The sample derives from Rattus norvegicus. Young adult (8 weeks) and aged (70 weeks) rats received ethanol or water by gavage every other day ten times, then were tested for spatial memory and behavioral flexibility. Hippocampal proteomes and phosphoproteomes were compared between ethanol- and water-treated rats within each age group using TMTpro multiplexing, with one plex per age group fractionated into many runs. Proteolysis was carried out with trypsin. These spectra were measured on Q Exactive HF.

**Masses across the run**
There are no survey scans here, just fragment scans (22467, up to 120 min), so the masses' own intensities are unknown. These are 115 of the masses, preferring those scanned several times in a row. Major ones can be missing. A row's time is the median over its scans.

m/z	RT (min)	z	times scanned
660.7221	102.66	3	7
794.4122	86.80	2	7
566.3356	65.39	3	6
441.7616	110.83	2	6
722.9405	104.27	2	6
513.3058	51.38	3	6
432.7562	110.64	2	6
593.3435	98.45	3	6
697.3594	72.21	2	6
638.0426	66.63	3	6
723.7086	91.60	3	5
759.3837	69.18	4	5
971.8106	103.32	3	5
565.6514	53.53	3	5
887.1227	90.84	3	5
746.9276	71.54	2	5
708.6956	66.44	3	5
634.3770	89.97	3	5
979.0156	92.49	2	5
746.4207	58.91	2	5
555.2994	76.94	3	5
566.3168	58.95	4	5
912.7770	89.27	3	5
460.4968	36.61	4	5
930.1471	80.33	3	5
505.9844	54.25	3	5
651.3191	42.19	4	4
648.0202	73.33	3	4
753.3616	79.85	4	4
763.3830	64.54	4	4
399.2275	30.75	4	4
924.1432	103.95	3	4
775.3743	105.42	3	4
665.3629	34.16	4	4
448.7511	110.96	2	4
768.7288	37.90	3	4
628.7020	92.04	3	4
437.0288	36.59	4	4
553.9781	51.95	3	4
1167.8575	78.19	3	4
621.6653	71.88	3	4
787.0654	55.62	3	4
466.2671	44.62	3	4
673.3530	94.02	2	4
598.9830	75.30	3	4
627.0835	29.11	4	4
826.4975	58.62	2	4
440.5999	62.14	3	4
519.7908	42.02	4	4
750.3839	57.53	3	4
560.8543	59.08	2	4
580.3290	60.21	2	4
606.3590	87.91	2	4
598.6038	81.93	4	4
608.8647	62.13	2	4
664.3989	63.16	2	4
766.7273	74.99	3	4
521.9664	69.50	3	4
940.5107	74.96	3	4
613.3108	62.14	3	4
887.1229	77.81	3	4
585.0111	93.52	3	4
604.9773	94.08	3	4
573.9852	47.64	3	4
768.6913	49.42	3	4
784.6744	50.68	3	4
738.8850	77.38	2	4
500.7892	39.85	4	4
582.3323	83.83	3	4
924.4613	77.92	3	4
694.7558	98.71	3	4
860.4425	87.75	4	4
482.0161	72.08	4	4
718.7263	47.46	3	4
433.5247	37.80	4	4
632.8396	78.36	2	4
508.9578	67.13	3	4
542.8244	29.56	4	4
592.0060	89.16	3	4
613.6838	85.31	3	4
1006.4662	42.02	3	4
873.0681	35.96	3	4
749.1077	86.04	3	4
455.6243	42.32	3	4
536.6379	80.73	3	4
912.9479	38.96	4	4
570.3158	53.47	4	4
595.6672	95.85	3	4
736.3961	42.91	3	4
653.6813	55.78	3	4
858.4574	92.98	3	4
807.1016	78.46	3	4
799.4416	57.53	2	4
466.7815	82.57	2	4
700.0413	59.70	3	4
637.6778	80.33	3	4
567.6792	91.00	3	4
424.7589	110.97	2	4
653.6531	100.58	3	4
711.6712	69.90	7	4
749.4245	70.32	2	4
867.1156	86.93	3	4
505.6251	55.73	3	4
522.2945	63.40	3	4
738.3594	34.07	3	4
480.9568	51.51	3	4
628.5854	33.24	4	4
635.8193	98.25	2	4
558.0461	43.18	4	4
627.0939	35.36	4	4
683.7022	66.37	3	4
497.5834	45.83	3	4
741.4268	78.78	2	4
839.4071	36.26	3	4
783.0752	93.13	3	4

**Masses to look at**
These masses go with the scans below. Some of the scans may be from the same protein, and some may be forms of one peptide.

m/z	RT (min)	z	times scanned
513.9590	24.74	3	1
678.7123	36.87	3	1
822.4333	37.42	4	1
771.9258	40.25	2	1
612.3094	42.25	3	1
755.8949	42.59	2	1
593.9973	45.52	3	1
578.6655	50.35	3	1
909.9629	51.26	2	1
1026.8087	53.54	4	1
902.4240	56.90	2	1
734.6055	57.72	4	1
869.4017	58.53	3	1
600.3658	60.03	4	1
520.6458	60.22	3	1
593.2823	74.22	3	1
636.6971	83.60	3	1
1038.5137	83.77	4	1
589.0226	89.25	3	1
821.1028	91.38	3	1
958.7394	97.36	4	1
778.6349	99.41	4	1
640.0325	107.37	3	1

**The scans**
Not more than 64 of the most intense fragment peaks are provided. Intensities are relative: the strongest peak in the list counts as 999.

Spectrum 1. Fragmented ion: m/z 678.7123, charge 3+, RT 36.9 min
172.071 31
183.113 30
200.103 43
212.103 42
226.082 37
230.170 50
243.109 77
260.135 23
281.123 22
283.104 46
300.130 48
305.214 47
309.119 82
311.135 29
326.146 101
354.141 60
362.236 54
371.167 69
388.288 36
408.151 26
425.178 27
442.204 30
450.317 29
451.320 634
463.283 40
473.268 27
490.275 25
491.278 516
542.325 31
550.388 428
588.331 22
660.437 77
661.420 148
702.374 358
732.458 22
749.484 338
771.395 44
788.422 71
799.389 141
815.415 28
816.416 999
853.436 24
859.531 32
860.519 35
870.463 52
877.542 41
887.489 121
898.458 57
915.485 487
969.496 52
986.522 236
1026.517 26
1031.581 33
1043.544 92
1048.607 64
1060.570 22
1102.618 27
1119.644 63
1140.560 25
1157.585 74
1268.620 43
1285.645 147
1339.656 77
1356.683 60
Matched peaks: 451.320: y1; 550.388: y2; 749.484: y4; 877.542: y5; 1048.607: y7; 1119.644: y8; 362.236: b1; 491.278: b2; 588.331: b3; 702.374: b4; 816.416: b5; 915.485: b6; 986.522: b7; 1043.544: b8; 1157.585: b9; 1285.645: b10; 1356.683: b11; 660.437: y3-H2O; 661.420: y3-NH3; 732.458: y4-NH3; 860.519: y5-NH3; 1031.581: y7-NH3; 1102.618: y8-NH3; 473.268: b2-H2O; 799.389: b5-NH3; 898.458: b6-NH3; 969.496: b7-NH3; 1026.517: b8-NH3; 1140.560: b9-NH3; 1268.620: b10-NH3; 1339.656: b11-NH3; 463.283: a2; 788.422: a5; 887.489: a6; 172.071: int. GN; 200.103: int. QA; 212.103: int. PN; 243.109: int. NQ; 300.130: int. GNQ; 326.146: int. PNN; 371.167: int. AGNQ; 442.204: int. NQAQ; 305.214: whole tag
Rank 1: [TMTpro]-GEPNNVAGNQAQVK[TMTpro] (prob. 0.99)

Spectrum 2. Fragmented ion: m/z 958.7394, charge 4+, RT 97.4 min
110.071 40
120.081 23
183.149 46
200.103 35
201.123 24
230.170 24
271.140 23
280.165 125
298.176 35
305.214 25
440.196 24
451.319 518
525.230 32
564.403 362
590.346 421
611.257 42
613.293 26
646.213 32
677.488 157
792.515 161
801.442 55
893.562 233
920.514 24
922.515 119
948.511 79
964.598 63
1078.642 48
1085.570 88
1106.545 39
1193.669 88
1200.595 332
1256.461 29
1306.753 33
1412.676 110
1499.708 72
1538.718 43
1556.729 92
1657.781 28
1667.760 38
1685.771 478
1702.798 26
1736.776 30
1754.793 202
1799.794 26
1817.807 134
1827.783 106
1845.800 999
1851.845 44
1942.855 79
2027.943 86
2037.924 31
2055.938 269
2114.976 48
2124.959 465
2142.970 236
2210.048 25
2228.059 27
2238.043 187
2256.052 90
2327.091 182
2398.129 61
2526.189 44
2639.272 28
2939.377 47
Matched peaks: 451.319: y1; 564.403: y2; 677.488: y3; 792.515: y4; 893.562: y5; 964.598: y6; 1078.642: y7; 1193.669: y8; 1306.753: y9; 590.346: b3; 801.442: b5; 948.511: b6; 1085.570: b7; 1200.595: b8; 1412.676: b10; 1499.708: b11; 1556.729: b12; 1685.771: b13; 1845.800: b14; 1942.855: b15; 2055.938: b16; 2142.970: b17; 2256.052: b18; 2327.091: b19; 2398.129: b20; 2526.189: b21; 2639.272: b22; 2939.377: b25; 1538.718: b12-H2O; 1667.760: b13-H2O; 1827.783: b14-H2O; 2037.924: b16-H2O; 2124.959: b17-H2O; 2238.043: b18-H2O; 920.514: a6; 1657.781: a13; 1817.807: a14; 2027.943: a16; 2114.976: a17; 2228.059: a18; 200.103: int. AQ; 201.123: int. LS; 271.140: int. AAQ; 280.165: int. PLS-H2O; 298.176: int. PLS; 611.257: int. PNFHD; 646.213: int. PDSGEC[Carbamidomethyl]; 110.071: Imm-H; 120.081: Imm-F; 305.214: whole tag
Rank 1: [TMTpro]-GLDPNFHDPDSGEC[Carbamidomethyl]PLSLAAQLDNATDLLK[TMTpro] (prob. 0.99)

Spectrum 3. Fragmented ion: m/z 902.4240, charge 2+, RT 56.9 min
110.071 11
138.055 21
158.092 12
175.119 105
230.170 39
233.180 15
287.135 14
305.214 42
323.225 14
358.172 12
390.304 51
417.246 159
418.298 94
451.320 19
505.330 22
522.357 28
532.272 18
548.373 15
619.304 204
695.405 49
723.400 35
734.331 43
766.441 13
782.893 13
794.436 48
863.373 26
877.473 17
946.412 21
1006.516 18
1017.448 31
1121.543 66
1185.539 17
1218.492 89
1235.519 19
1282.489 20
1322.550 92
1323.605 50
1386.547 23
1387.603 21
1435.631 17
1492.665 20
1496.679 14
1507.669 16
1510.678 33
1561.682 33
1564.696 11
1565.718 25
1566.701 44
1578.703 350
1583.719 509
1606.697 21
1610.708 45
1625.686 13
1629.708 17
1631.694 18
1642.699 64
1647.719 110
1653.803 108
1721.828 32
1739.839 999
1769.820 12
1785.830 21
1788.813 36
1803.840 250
Matched peaks: 175.119: y1; 417.246: y3; 532.272: y4; 619.304: y5; 734.331: y6; 863.373: y7; 1386.547: y11; 418.298: b1; 505.330: b2; 723.400: b3; 794.436: b4; 1185.539: b7; 1387.603: b9; 158.092: y1-NH3; 287.135: y2-NH3; 946.412: y8-CH4SO; 1017.448: y9-CH4SO; 1235.519: y10-CH4SO; 1282.489: y10-NH3; 1322.550: y11-CH4SO; 877.473: b5-CH4SO; 1006.516: b6-CH4SO; 1121.543: b7-CH4SO; 1323.605: b9-CH4SO; 390.304: a1; 695.405: a3; 766.441: a4; 1803.840: parent; 305.214: whole tag
Rank 1: [TMTpro]-ISW[Dioxidation]AM[Oxidation]EDSDLER (prob. 0.90)

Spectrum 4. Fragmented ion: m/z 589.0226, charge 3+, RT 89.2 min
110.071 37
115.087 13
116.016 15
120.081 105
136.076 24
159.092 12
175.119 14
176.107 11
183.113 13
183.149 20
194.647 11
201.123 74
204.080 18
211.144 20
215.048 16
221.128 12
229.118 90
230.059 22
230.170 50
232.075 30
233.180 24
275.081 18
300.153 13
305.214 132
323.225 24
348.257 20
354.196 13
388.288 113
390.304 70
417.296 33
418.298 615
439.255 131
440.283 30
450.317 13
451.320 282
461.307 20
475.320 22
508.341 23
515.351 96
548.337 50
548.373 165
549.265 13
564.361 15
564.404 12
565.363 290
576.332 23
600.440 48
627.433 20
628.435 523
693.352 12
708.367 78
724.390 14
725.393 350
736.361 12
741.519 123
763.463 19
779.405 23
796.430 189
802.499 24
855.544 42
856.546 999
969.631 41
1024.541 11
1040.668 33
Matched peaks: 451.320: y1; 565.363: y2; 725.393: y3; 796.430: y4; 1024.541: y6; 418.298: b1; 515.351: b2; 628.435: b3; 741.519: b4; 856.546: b5; 969.631: b6; 1040.668: b7; 548.337: y2-NH3; 708.367: y3-NH3; 779.405: y4-NH3; 390.304: a1; 600.440: a3; 183.149: int. PL-CO; 201.123: int. LD-CO; 204.080: int. AC[Carbamidomethyl]-CO; 211.144: int. PL; 229.118: int. LD; 232.075: int. AC[Carbamidomethyl]; 275.081: int. C[Carbamidomethyl]N; 300.153: int. DIA; 439.255: int. PLLD; 305.214: whole tag
Rank 1: [TMTpro]-LPLLDIAC[Carbamidomethyl]NK[TMTpro] (prob. 0.99)

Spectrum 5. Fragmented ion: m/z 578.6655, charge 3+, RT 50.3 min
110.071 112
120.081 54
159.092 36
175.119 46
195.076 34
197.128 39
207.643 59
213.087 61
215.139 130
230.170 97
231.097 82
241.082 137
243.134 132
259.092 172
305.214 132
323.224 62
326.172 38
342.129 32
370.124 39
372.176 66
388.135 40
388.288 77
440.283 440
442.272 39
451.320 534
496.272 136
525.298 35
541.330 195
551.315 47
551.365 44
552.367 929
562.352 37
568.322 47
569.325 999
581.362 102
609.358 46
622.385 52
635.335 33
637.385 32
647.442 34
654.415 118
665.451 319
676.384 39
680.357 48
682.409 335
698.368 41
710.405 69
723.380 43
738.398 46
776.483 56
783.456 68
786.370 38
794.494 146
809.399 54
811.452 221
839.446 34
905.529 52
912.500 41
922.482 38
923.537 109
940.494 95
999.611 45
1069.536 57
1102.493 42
Matched peaks: 451.320: y1; 552.367: y2; 665.451: y3; 794.494: y4; 923.537: y5; 569.325: b2; 682.409: b3; 811.452: b4; 940.494: b5; 1069.536: b6; 647.442: y3-H2O; 776.483: y4-H2O; 905.529: y5-H2O; 551.315: b2-H2O; 922.482: b5-H2O; 541.330: a2; 654.415: a3; 783.456: a4; 912.500: a5; 197.128: int. LT-H2O; 215.139: int. LT; 231.097: int. EE-CO; 241.082: int. EE-H2O; 243.134: int. LE; 259.092: int. EE; 370.124: int. EEE-H2O; 372.176: int. LEE; 388.135: int. EEE; 305.214: whole tag
Rank 1: [TMTpro]-TYLEEELTK[TMTpro] (prob. 0.99)

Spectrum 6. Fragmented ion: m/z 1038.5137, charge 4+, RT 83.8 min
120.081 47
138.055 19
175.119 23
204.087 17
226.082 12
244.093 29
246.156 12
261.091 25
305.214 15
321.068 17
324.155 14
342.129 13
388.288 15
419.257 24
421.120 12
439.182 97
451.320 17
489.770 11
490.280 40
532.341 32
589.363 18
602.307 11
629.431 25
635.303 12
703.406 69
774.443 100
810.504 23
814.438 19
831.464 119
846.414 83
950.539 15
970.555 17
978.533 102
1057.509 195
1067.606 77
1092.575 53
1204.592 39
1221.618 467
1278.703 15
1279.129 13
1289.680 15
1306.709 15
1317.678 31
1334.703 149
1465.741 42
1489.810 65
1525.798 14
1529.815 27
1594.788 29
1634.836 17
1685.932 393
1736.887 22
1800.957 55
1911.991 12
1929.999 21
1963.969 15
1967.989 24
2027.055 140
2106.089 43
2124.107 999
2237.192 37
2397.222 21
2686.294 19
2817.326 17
Matched peaks: 175.119: y1; 246.156: y2; 490.280: y4; 846.414: y8; 1057.509: y10; 1489.810: y11; 1685.932: y13; 1800.957: y14; 1929.999: y15; 2027.055: y16; 2124.107: y17; 2237.192: y18; 2397.222: y19; 1279.129: y20(2+); 2686.294: y21; 2817.326: y22; 419.257: b1; 532.341: b2; 589.363: b3; 703.406: b4; 774.443: b5; 831.464: b6; 978.533: b7; 1092.575: b8; 1221.618: b9; 1334.703: b10; 1465.741: b11; 1594.788: b12; 1911.991: y15-H2O; 2106.089: y17-H2O; 814.438: b6-NH3; 1204.592: b9-NH3; 1317.678: b10-NH3; 950.539: a7; 1306.709: a10; 226.082: int. NE-H2O; 244.093: int. NE; 261.091: int. ME; 321.068: int. C[Carbamidomethyl]C[Carbamidomethyl]; 324.155: int. PPE; 342.129: int. PED; 421.120: int. MEC[Carbamidomethyl]; 439.182: int. PPED; 629.431: int. PVK[TMTpro]; 635.303: int. PPEDPV; 970.555: int. PEDPVK[TMTpro]; 120.081: Imm-F; 305.214: whole tag
Rank 1: [TMTpro]-NIGNAGFNEIMEC[Carbamidomethyl]C[Carbamidomethyl]LPPEDPVK[TMTpro]PNPGSDMIAR (prob. 0.99)

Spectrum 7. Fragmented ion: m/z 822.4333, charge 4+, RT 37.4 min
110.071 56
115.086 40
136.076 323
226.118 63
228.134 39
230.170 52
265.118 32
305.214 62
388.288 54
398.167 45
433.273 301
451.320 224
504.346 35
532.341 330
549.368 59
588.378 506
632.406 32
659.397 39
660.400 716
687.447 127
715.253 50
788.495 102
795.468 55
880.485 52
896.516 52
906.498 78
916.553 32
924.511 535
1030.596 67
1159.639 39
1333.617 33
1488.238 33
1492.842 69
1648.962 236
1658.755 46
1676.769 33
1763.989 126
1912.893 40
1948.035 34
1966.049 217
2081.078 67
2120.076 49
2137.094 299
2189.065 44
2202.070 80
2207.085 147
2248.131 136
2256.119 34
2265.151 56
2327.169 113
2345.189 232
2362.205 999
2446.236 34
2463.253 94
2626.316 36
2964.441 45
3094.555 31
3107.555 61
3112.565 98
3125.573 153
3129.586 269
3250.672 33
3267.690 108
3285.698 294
Matched peaks: 451.320: y1; 588.378: y2; 687.447: y3; 788.495: y4; 916.553: y5; 1030.596: y6; 1159.639: y7; 1648.962: y9; 1763.989: y10; 1966.049: y12; 2081.078: y13; 433.273: b1; 532.341: b2; 660.400: b3; 924.511: b5; 1948.035: y12-H2O; 2120.076: y14-H2O; 2248.131: y15-H2O; 2345.189: y16-H2O; 2446.236: y17-H2O; 906.498: b5-H2O; 504.346: a2; 632.406: a3; 896.516: a5; 226.118: int. PQ; 228.134: int. VQ; 265.118: int. YT; 398.167: int. PQGD; 110.071: Imm-H; 136.076: Imm-Y; 305.214: whole tag
Rank 1: [TMTpro]-QVQYTPQGDSDDGK[TMTpro]ENQTVHK[TMTpro] (prob. 0.99)

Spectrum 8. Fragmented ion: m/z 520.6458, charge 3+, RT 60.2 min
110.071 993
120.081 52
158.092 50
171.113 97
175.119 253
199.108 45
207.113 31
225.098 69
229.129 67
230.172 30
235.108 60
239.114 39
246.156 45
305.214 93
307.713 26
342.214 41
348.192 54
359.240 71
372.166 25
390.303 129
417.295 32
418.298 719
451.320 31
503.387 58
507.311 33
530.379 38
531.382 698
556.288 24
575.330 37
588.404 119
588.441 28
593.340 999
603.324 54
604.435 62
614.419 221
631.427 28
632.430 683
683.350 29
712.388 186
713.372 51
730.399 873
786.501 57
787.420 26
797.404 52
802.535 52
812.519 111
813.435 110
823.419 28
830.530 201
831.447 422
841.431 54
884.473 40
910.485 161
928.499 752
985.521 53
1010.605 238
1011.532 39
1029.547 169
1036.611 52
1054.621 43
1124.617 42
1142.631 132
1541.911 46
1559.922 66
Matched peaks: 175.119: y1; 246.156: y2; 359.240: y3; 593.340: y5; 730.399: y6; 831.447: y7; 928.499: y8; 1029.547: y9; 1142.631: y10; 418.298: b1; 531.382: b2; 632.430: b3; 830.530: b5; 1054.621: b7; 158.092: y1-NH3; 229.129: y2-NH3; 342.214: y3-NH3; 575.330: y5-H2O; 712.388: y6-H2O; 713.372: y6-NH3; 813.435: y7-H2O; 910.485: y8-H2O; 1011.532: y9-H2O; 1124.617: y10-H2O; 614.419: b3-H2O; 812.519: b5-H2O; 1036.611: b7-H2O; 390.303: a1; 503.387: a2; 604.435: a3; 802.535: a5; 1559.922: parent; 171.113: int. TP-CO; 199.108: int. TP; 207.113: int. SF-CO; 225.098: int. HS; 235.108: int. SF; 239.114: int. TH; 348.192: int. SFL; 372.166: int. HSF; 683.350: int. PTHSFL; 110.071: Imm-H; 120.081: Imm-F; 305.214: whole tag
Rank 1: [TMTpro]-LLTPTHSFLAR (prob. 0.99)

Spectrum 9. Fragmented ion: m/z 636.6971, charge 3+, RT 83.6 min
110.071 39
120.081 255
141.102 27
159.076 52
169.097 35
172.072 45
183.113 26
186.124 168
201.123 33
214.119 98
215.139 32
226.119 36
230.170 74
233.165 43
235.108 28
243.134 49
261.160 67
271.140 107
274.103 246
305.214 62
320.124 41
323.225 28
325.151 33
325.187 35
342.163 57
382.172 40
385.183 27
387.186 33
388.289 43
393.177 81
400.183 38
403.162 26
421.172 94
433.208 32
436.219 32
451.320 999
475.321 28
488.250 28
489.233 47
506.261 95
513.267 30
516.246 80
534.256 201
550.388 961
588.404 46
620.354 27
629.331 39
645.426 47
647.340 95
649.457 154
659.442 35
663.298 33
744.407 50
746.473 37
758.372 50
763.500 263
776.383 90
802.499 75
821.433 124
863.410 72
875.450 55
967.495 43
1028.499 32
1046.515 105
Matched peaks: 451.320: y1; 550.388: y2; 649.457: y3; 763.500: y4; 159.076: b2; 274.103: b3; 421.172: b4; 534.256: b5; 647.340: b6; 776.383: b7; 875.450: b8; 1046.515: b10; 746.473: y4-NH3; 403.162: b4-H2O; 516.246: b5-H2O; 629.331: b6-H2O; 758.372: b7-H2O; 1028.499: b10-H2O; 393.177: a4; 506.261: a5; 172.072: int. NG; 186.124: int. VN-CO; 214.119: int. VN; 215.139: int. IE-CO; 233.165: int. FL-CO; 243.134: int. IE; 261.160: int. FL; 271.140: int. VNG; 320.124: int. GDF; 385.183: int. NGVN; 400.183: int. EVNG; 433.208: int. GDFL; 120.081: Imm-F; 305.214: whole tag
Rank 1: TGDFLIEVNGVNVVK[TMTpro] (prob. 0.99)

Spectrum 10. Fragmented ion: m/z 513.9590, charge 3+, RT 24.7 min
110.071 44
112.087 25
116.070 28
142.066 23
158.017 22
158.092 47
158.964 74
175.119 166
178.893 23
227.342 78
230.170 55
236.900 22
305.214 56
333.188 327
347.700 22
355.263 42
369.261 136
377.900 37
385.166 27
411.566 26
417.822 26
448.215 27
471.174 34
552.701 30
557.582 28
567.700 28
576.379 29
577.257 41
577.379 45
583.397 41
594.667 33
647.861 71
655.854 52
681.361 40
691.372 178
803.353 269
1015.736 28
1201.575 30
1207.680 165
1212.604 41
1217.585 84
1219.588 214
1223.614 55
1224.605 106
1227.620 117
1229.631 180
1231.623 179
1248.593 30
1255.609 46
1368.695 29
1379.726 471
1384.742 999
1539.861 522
Matched peaks: 175.119: y1; 333.188: y3; 448.215: y4; 577.257: y5; 803.353: y7; 369.261: b1(2+); 1207.680: b5; 647.861: b6(2+); 158.092: y1-NH3; 1539.861: parent; 471.174: int. PEED; 112.087: Imm-R-NH3; 305.214: whole tag
Rank 1: [TMTpro]-K[TMTpro]PEEDSAR (prob. 0.99)

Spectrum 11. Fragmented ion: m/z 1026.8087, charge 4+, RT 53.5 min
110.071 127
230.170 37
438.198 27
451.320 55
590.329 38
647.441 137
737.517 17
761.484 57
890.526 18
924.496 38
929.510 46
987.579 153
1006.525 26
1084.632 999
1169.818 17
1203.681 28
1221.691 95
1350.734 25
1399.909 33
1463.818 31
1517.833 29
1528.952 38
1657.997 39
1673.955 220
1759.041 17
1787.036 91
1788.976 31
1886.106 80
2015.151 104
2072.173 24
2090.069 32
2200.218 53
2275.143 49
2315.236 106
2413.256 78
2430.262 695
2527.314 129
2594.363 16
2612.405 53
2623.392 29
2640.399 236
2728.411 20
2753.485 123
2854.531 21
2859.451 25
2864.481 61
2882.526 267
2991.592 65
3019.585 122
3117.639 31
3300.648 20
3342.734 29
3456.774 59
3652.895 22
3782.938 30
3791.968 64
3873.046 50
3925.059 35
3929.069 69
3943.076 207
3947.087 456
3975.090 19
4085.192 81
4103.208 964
Matched peaks: 451.320: y1; 647.441: y3; 761.484: y4; 890.526: y5; 987.579: y6; 1084.632: y7; 1221.691: y8; 1350.734: y9; 1463.818: y10; 1673.955: y12; 1788.976: y13; 2090.069: y16; 737.517: b1; 1169.818: b2; 1399.909: b4; 1528.952: b5; 1657.997: b6; 1787.036: b7; 1886.106: b8; 2015.151: b9; 2072.173: b10; 3117.639: b19; 1203.681: y8-H2O; 2413.256: b13-H2O; 2623.392: b15-H2O; 1759.041: a7; 438.198: int. PPEN; 590.329: int. PILEH; 110.071: Imm-H
Rank 1: [TMTpro]-K[TMTpro]K[TMTpro]TEEEEVEGEDDPILEHPPENPVK[TMTpro] (prob. 0.99)

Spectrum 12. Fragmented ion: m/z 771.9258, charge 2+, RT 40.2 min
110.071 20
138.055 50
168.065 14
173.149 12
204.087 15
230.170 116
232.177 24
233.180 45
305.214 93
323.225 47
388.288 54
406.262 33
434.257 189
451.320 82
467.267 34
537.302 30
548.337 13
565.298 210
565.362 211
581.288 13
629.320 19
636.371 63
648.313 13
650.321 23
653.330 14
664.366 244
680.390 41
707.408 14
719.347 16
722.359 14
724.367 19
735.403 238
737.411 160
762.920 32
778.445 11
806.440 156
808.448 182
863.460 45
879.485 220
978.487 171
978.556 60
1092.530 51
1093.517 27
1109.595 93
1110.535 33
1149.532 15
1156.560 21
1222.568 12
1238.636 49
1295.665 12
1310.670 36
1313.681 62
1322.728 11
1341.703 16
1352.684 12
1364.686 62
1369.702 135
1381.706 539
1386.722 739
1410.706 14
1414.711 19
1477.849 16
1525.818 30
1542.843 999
Matched peaks: 451.320: y1; 565.362: y2; 680.390: y3; 737.411: y4; 808.448: y5; 879.485: y6; 978.556: y7; 1109.595: y8; 434.257: b1; 565.298: b2; 664.366: b3; 735.403: b4; 806.440: b5; 863.460: b6; 978.487: b7; 1092.530: b8; 548.337: y2-NH3; 406.262: a1; 537.302: a2; 636.371: a3; 707.408: a4; 778.445: a5; 762.920: parent-H2O(2+); 1542.843: parent; 305.214: whole tag
Rank 1: [TMTpro]-EMVAAGDNK[TMTpro] (prob. 0.99)

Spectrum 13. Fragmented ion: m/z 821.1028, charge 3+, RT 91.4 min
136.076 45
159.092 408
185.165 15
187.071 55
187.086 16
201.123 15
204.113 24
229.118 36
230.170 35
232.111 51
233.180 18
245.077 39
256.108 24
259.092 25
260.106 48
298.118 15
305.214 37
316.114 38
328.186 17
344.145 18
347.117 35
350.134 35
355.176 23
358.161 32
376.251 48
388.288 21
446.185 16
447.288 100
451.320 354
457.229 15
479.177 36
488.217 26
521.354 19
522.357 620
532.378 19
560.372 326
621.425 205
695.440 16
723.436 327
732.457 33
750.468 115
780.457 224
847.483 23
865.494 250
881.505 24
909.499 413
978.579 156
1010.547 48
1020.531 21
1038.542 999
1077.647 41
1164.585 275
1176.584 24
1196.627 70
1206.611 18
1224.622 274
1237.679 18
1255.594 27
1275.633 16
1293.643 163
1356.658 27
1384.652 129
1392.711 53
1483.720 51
Matched peaks: 451.320: y1; 522.357: y2; 621.425: y3; 750.468: y4; 865.494: y5; 978.579: y6; 1077.647: y7; 1237.679: y8; 376.251: b1; 447.288: b2; 560.372: b3; 723.436: b4; 780.457: b5; 909.499: b6; 1038.542: b7; 1224.622: b8; 1384.652: b9; 1483.720: b10; 732.457: y4-H2O; 847.483: y5-H2O; 1020.531: b7-H2O; 1206.611: b8-H2O; 532.378: a3; 695.440: a4; 881.505: a6; 1010.547: a7; 1196.627: a8; 1356.658: a9; 187.071: int. GE; 201.123: int. ID-CO; 229.118: int. ID; 232.111: int. C[Carbamidomethyl]V-CO; 245.077: int. DE; 259.092: int. EE; 260.106: int. C[Carbamidomethyl]V; 316.114: int. GEE; 328.186: int. VID; 344.145: int. DEV; 347.117: int. WC[Carbamidomethyl]; 350.134: int. YGE; 358.161: int. IDE; 446.185: int. WC[Carbamidomethyl]V; 457.229: int. VIDE; 479.177: int. YGEE; 488.217: int. C[Carbamidomethyl]VID; 136.076: Imm-Y; 159.092: Imm-W; 305.214: whole tag
Rank 1: [TMTpro]-AAIYGEEWC[Carbamidomethyl]VIDEVAK[TMTpro] (prob. 0.99)

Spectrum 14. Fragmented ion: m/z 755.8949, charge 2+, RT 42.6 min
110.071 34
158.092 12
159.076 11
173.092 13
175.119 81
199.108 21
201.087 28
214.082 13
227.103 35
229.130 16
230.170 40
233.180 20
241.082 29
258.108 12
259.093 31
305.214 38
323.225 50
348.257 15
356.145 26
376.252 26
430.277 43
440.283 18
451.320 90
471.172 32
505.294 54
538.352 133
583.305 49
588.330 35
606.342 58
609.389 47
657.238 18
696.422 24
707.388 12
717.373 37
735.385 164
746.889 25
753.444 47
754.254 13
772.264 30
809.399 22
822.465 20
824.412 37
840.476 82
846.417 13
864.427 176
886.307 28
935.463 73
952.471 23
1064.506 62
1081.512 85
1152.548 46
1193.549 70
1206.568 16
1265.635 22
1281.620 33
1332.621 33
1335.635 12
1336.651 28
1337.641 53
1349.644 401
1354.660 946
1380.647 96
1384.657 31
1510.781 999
Matched peaks: 175.119: y1; 430.277: y4; 952.471: b5; 1081.512: b6; 1152.548: b7; 1265.635: b8; 158.092: y1-NH3; 229.130: y2-NH3; 746.889: parent-H2O(2+); 1510.781: parent; 305.214: whole tag
Rank 1: [TMTpro]-MLGWC[Carbamidomethyl]EAIAR (prob. 0.90)

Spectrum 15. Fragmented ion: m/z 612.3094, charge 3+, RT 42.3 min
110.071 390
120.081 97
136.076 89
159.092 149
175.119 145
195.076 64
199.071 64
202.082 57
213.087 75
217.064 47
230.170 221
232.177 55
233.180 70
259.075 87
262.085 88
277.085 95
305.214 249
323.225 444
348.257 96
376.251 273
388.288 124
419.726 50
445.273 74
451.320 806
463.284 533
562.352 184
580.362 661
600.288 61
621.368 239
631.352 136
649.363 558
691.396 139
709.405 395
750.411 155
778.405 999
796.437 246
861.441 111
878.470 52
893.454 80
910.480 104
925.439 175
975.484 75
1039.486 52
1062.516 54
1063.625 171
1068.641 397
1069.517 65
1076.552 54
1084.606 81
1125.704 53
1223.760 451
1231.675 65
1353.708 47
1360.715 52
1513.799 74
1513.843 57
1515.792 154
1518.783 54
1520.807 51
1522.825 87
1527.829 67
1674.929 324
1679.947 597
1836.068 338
Matched peaks: 451.320: y1; 580.362: y2; 709.405: y3; 796.437: y4; 910.480: y5; 376.251: b1; 463.284: b2; 649.363: b3; 778.405: b4; 925.439: b5; 1039.486: b6; 562.352: y2-H2O; 691.396: y3-H2O; 893.454: y5-NH3; 445.273: b2-H2O; 631.352: b3-H2O; 861.441: b5-CH4SO; 975.484: b6-CH4SO; 1062.516: b7-CH4SO; 348.257: a1; 621.368: a3; 750.411: a4; 202.082: int. NS; 259.075: int. EM[Oxidation]-H2O; 262.085: int. M[Oxidation]N; 277.085: int. EM[Oxidation]; 159.092: Imm-W; 305.214: whole tag
Rank 1: [TMTpro]-ASWEM[Oxidation]NSEEK[TMTpro] (prob. 0.99)

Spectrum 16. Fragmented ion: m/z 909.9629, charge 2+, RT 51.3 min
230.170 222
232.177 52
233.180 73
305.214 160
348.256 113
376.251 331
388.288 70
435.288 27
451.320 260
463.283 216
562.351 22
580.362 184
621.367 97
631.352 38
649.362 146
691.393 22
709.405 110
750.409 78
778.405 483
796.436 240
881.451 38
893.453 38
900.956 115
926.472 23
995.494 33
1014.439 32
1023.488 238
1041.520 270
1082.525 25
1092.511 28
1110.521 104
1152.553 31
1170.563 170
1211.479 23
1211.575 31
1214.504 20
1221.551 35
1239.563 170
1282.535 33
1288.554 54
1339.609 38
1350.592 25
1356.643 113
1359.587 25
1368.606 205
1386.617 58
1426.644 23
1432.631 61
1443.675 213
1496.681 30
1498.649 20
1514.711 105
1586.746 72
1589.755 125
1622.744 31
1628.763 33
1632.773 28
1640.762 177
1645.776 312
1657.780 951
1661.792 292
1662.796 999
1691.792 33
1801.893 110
Compared with scan 15, the neutral mass is about 16.00 Da lighter. The peaks in common include scan 15's b1, b2, b3, b4, y1, y2, y3 and y4. Shifted by that mass: that scan's b6 to 1023.488.
Matched peaks: 451.320: y1; 580.362: y2; 709.405: y3; 796.436: y4; 1041.520: y6; 1170.563: y7; 1356.643: y8; 1443.675: y9; 376.251: b1; 463.283: b2; 649.362: b3; 778.405: b4; 1023.488: b6; 1110.521: b7; 1239.563: b8; 1368.606: b9; 562.351: y2-H2O; 691.393: y3-H2O; 893.453: y5-NH3; 1152.553: y7-H2O; 1339.609: y8-NH3; 1426.644: y9-NH3; 631.352: b3-H2O; 1092.511: b7-H2O; 1221.551: b8-H2O; 1350.592: b9-H2O; 348.256: a1; 435.288: a2; 621.367: a3; 750.409: a4; 995.494: a6; 1082.525: a7; 1211.575: a8; 900.956: parent-H2O(2+); 305.214: whole tag
Rank 1: [TMTpro]-ASWEMNSEEK[TMTpro] (prob. 0.99)

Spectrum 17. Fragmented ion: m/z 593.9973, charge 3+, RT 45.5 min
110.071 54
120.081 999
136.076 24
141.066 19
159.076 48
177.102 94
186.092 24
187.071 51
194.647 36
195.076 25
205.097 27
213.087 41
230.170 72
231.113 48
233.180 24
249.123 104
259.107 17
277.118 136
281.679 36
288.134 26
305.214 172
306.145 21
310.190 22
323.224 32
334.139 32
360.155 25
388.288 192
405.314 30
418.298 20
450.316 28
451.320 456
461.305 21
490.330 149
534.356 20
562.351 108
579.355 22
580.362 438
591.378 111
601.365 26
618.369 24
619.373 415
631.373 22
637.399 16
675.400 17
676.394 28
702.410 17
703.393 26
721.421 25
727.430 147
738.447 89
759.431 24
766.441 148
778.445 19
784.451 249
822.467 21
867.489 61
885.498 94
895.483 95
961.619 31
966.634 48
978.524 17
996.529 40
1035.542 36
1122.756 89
Matched peaks: 451.320: y1; 580.362: y2; 727.430: y3; 784.451: y4; 885.498: y5; 490.330: b2; 619.373: b3; 310.190: b3(2+); 766.441: b4; 895.483: b5; 996.529: b6; 562.351: y2-H2O; 281.679: y2-H2O(2+); 867.489: y5-H2O; 601.365: b3-H2O; 978.524: b6-H2O; 1035.542: b7-H2O; 405.314: a1; 591.378: a3; 738.447: a4; 141.066: int. TG-H2O; 159.076: int. TG; 177.102: int. GF-CO; 187.071: int. GE; 205.097: int. GF; 249.123: int. EF-CO; 259.107: int. EF-H2O; 277.118: int. EF; 288.134: int. TGF-H2O; 306.145: int. TGF; 334.139: int. GEF; 120.081: Imm-F; 305.214: whole tag
Rank 1: K[TMTpro]GEFETGFEK[TMTpro] (prob. 0.95)

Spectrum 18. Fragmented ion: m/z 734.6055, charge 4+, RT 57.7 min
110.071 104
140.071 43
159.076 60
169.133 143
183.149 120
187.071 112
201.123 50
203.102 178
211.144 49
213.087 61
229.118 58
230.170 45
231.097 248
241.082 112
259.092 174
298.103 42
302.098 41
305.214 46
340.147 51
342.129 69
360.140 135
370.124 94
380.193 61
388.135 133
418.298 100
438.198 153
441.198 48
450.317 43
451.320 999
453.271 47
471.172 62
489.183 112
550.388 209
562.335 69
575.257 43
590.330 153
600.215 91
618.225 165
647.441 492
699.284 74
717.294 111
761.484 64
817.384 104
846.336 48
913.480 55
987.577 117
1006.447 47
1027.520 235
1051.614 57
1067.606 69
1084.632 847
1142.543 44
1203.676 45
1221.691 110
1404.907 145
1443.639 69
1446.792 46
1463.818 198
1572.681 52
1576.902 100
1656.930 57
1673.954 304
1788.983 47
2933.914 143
Relative to scan 11, this peptide measures about 1168.81 Da lighter. Recurring here: scan 11's y3, y4, y6, y7, y8, y10, y12 and y13. Shifted by that mass: that scan's b4 to 231.097 (b2 here), b5 to 360.140 (b3 here), b6 to 489.183 (b4 here), b7 to 618.225 (b5 here), b8 to 717.294 (b6 here).
Matched peaks: 451.320: y1; 550.388: y2; 647.441: y3; 761.484: y4; 987.577: y6; 1084.632: y7; 1221.691: y8; 1463.818: y10; 1576.902: y11; 1673.954: y12; 1788.983: y13; 231.097: b2; 360.140: b3; 489.183: b4; 618.225: b5; 717.294: b6; 846.336: b7; 1067.606: y7-NH3; 1203.676: y8-H2O; 1446.792: y10-NH3; 1656.930: y12-NH3; 213.087: b2-H2O; 342.129: b3-H2O; 471.172: b4-H2O; 600.215: b5-H2O; 699.284: b6-H2O; 203.102: a2; 159.076: int. EG-CO; 183.149: int. PI-CO; 187.071: int. EG; 201.123: int. EV-CO; 211.144: int. PI; 229.118: int. EV; 241.082: int. EE-H2O; 259.092: int. EE; 302.098: int. GED; 370.124: int. EEE-H2O; 380.193: int. LEH; 388.135: int. EEE; 438.198: int. PPEN; 441.198: int. DDPI; 453.271: int. PILE; 590.330: int. PILEH; 110.071: Imm-H; 305.214: whole tag
Rank 1: TEEEEVEGEDDPILEHPPENPVK[TMTpro] (prob. 0.99)

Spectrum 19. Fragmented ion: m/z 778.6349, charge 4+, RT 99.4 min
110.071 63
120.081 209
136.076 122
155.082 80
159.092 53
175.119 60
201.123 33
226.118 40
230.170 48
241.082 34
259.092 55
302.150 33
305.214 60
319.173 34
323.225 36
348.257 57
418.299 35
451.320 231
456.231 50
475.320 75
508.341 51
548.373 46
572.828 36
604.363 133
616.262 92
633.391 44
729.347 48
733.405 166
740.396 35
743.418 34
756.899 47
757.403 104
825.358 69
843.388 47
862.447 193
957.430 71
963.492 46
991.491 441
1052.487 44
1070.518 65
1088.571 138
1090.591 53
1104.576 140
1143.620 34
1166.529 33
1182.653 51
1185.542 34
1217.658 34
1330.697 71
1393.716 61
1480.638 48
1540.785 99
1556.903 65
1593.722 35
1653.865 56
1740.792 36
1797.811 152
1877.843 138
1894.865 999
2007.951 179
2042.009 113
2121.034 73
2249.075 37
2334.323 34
Matched peaks: 175.119: y1; 319.173: y3; 456.231: y4; 616.262: y5; 729.347: y6; 843.388: y7; 957.430: y8; 1070.518: y9; 1480.638: y12; 1593.722: y13; 1740.792: y14; 1797.811: y15; 1894.865: y16; 2007.951: y17; 2121.034: y18; 475.320: b2; 604.363: b3; 733.405: b4; 862.447: b5; 991.491: b6; 1104.576: b7; 1217.658: b8; 2042.009: b15; 1877.843: y16-NH3; 963.492: a6; 155.082: int. PG; 241.082: int. EE-H2O; 259.092: int. EE; 302.150: int. PGF; 110.071: Imm-H; 120.081: Imm-F; 305.214: whole tag
Rank 1: [TMTpro]-GIEEEEILPGFILC[Carbamidomethyl]DLNNLC[Carbamidomethyl]HSGR, carrying a sodium ion in place of a proton (+21.982 Da) at an undetermined site (prob. 0.90)

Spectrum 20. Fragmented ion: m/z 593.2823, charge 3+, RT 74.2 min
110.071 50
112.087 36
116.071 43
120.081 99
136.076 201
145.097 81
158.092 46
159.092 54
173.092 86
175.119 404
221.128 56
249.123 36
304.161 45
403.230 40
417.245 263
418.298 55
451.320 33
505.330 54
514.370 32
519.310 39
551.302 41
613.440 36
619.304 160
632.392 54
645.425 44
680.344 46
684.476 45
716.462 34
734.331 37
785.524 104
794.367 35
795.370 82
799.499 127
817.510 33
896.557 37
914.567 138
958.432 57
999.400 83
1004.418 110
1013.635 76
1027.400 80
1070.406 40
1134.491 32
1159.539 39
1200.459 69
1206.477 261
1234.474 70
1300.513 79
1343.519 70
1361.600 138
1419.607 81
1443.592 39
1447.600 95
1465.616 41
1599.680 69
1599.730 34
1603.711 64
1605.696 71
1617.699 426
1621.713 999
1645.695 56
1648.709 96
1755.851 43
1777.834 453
Relative to scan 3, the neutral mass is about 26.01 Da lighter. Shared peaks include that scan's b1, b2, y1, y3, y5 and y6. Shifted by that mass: that scan's b7 to 1159.539, b9 to 1361.600.
Matched peaks: 175.119: y1; 304.161: y2; 417.245: y3; 619.304: y5; 734.331: y6; 418.298: b1; 505.330: b2; 1159.539: b7; 1361.600: b9; 1603.711: b11; 158.092: y1-NH3; 1070.406: y9-NH3; 1343.519: y11-NH3; 1777.834: parent; 112.087: Imm-R-NH3; 159.092: Imm-W
Rank 1: [TMTpro]-ISWAMEDSDLER with a sodium ion in place of a proton (+21.982 Da); the site is not settled (prob. 0.90)

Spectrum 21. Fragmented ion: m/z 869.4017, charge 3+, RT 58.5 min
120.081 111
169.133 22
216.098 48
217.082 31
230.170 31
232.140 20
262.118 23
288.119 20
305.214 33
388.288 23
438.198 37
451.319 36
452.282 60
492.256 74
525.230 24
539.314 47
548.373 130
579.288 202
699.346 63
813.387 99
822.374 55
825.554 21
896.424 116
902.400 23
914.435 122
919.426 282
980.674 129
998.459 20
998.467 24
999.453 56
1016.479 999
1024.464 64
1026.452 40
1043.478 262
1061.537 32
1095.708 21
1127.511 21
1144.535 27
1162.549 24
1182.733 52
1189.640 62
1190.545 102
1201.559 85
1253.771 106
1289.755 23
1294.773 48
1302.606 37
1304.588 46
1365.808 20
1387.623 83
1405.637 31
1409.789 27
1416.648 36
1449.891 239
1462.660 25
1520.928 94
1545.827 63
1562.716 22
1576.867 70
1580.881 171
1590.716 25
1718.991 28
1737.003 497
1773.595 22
Matched peaks: 232.140: y2; 492.256: y4; 579.288: y5; 822.374: y7; 919.426: y8; 1016.479: y9; 1144.535: y10; 1201.559: y11; 1302.606: y12; 1416.648: y13; 452.282: b1; 539.314: b2; 699.346: b3; 813.387: b4; 914.435: b5; 1043.478: b6; 1190.545: b7; 1304.588: b8; 1405.637: b9; 1462.660: b10; 1590.716: b11; 902.400: y8-NH3; 998.467: y9-H2O; 999.453: y9-NH3; 1127.511: y10-NH3; 896.424: b5-H2O; 1026.452: b6-NH3; 1387.623: b9-H2O; 1162.549: a7; 1562.716: a11; 216.098: int. NT; 262.118: int. FN; 438.198: int. PPQD; 525.230: int. PPQDS; 120.081: Imm-F; 305.214: whole tag
Rank 1: [TMTpro]-FSC[Carbamidomethyl]NTEFNTGQPPQDSPYGR (prob. 0.99)

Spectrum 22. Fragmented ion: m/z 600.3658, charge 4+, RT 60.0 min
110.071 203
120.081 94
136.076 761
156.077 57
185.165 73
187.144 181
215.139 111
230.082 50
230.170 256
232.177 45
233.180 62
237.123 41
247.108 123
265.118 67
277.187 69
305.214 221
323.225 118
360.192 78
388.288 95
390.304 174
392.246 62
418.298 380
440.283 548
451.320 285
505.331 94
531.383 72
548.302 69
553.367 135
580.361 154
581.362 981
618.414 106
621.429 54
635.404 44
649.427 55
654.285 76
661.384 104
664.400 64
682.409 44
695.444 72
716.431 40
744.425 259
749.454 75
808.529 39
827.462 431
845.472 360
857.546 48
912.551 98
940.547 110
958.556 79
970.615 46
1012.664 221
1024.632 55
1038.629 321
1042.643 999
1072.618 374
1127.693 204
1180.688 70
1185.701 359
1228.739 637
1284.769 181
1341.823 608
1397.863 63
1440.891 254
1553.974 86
Matched peaks: 451.320: y1; 580.361: y2; 1012.664: y3; 1127.693: y4; 1228.739: y5; 1341.823: y6; 1440.891: y7; 1553.974: y8; 581.362: b2; 744.425: b3; 845.472: b4; 958.556: b5; 827.462: b4-H2O; 940.547: b5-H2O; 440.283: a1; 553.367: a2; 716.431: a3; 187.144: int. TL-CO; 215.139: int. TL; 237.123: int. YT-CO; 247.108: int. YT-H2O; 265.118: int. YT; 136.076: Imm-Y; 305.214: whole tag
Rank 1: [TMTpro]-YLYTLVITDK[TMTpro]EK[TMTpro] (prob. 0.95); or [TMTpro]-LYYTLVITDK[TMTpro]EK[TMTpro] (prob. 0.05)
Two adjacent residues could be the other way round.

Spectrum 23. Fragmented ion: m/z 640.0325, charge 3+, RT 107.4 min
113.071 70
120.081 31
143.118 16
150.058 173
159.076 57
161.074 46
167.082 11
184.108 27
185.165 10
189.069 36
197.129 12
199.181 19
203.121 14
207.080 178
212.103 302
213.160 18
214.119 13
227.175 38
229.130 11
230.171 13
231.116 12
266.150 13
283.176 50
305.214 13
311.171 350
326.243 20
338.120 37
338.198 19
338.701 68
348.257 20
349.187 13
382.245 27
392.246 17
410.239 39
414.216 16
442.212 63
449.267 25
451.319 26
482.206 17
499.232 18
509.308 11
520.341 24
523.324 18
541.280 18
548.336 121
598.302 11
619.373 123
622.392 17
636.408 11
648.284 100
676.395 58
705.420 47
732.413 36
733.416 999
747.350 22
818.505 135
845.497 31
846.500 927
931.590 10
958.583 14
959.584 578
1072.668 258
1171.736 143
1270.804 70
Matched peaks: 150.058: y1; 207.080: y2; 338.120: y3; 648.284: y6; 747.350: y7; 392.246: b1; 449.267: b2; 548.336: b3; 619.373: b4; 676.395: b5; 733.416: b6; 846.500: b7; 959.584: b8; 1072.668: b9; 1171.736: b10; 1270.804: b11; 189.069: y2-H2O; 520.341: a3; 705.420: a6; 818.505: a7; 931.590: a8; 184.108: int. PN-CO; 185.165: int. LV-CO; 197.129: int. VP; 199.181: int. IL-CO; 203.121: int. VM-CO; 212.103: int. PN; 213.160: int. LV; 214.119: int. NV; 227.175: int. IL; 231.116: int. VM; 311.171: int. VPN; 326.243: int. LLV; 410.239: int. VVPN; 442.212: int. PNVM; 499.232: int. PNVMG; 305.214: whole tag
Rank 1: [TMTpro]-SGVAGGILLVVPNVMGM (prob. 0.99)

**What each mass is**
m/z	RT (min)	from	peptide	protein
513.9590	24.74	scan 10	[TMTpro]-K[TMTpro]PEEDSAR	Shank3
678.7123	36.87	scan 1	[TMTpro]-GEPNNVAGNQAQVK[TMTpro]	Fkbp4
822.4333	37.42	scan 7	[TMTpro]-QVQYTPQGDSDDGK[TMTpro]ENQTVHK[TMTpro]	Gls
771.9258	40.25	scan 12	[TMTpro]-EMVAAGDNK[TMTpro]	Gls
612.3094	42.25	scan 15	[TMTpro]-ASWEM[Oxidation]NSEEK[TMTpro]	Fkbp4
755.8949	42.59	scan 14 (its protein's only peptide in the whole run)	[TMTpro]-MLGWC[Carbamidomethyl]EAIAR	Marchf1 (rests on one peptide)
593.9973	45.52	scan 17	K[TMTpro]GEFETGFEK[TMTpro]	Gspt1
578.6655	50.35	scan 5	[TMTpro]-TYLEEELTK[TMTpro]	Itpka (or a close relative)
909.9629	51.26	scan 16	[TMTpro]-ASWEMNSEEK[TMTpro]	Fkbp4
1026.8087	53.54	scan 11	[TMTpro]-K[TMTpro]K[TMTpro]TEEEEVEGEDDPILEHPPENPVK[TMTpro]	Impact
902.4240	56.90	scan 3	[TMTpro]-ISW[Dioxidation]AM[Oxidation]EDSDLER	Phyhip
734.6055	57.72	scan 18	TEEEEVEGEDDPILEHPPENPVK[TMTpro]	Impact
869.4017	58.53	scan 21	[TMTpro]-FSC[Carbamidomethyl]NTEFNTGQPPQDSPYGR	Phyhip
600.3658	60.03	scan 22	[TMTpro]-YLYTLVITDK[TMTpro]EK[TMTpro]	Rpl38
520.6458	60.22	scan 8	[TMTpro]-LLTPTHSFLAR	Map7
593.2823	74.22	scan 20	[TMTpro]-ISWAMEDSDLER and a sodium ion in place of a proton (+21.982 Da), position not fixed by the fragments	Phyhip
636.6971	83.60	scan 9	TGDFLIEVNGVNVVK[TMTpro]	Shank3
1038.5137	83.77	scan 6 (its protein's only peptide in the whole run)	[TMTpro]-NIGNAGFNEIMEC[Carbamidomethyl]C[Carbamidomethyl]LPPEDPVK[TMTpro]PNPGSDMIAR	Asap2 (rests on one peptide)
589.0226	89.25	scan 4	[TMTpro]-LPLLDIAC[Carbamidomethyl]NK[TMTpro]	Phyhip
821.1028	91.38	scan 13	[TMTpro]-AAIYGEEWC[Carbamidomethyl]VIDEVAK[TMTpro]	Impact
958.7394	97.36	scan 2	[TMTpro]-GLDPNFHDPDSGEC[Carbamidomethyl]PLSLAAQLDNATDLLK[TMTpro]	Shank3
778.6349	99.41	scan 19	[TMTpro]-GIEEEEILPGFILC[Carbamidomethyl]DLNNLC[Carbamidomethyl]HSGR + a sodium ion in place of a proton (+21.982 Da) (site open)	Gspt1
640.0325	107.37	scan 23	[TMTpro]-SGVAGGILLVVPNVMGM	Gls

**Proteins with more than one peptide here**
- Scans 1, 15 and 16: 2 peptides of Peptidyl-prolyl cis-trans isomerase FKBP4 (Fkbp4, Q9QVC8). These scans cover residues 257-266 and 442-455 of its 458 residues.
- Scans 2, 9 and 10: 3 peptides of SH3 and multiple ankyrin repeat domains protein 3 (Shank3, Q9JLU4). These scans cover residues 138-167, 625-639 and 666-673 of its 1740 residues.
- Scans 3, 4, 20 and 21: 3 peptides of Phytanoyl-CoA hydroxylase-interacting protein (Phyhip, Q568Z9). These scans cover residues 22-33, 184-203 and 254-263 of its 330 residues.
- Scans 7, 12 and 23: 3 peptides of Glutaminase kidney isoform, mitochondrial (Gls, P13264). These scans cover residues 127-135, 487-503 and 648-668 of its 674 residues.
- Scans 11, 13 and 18: 3 peptides of Protein IMPACT (Impact, Q5GFD9). These scans cover residues 20-35 and 128-152 of its 317 residues.
- Scans 17 and 19: 2 peptides of G1 to S phase transition 1 (Gspt1, M0RC00). These scans cover residues 324-333 and 505-528 of its 636 residues.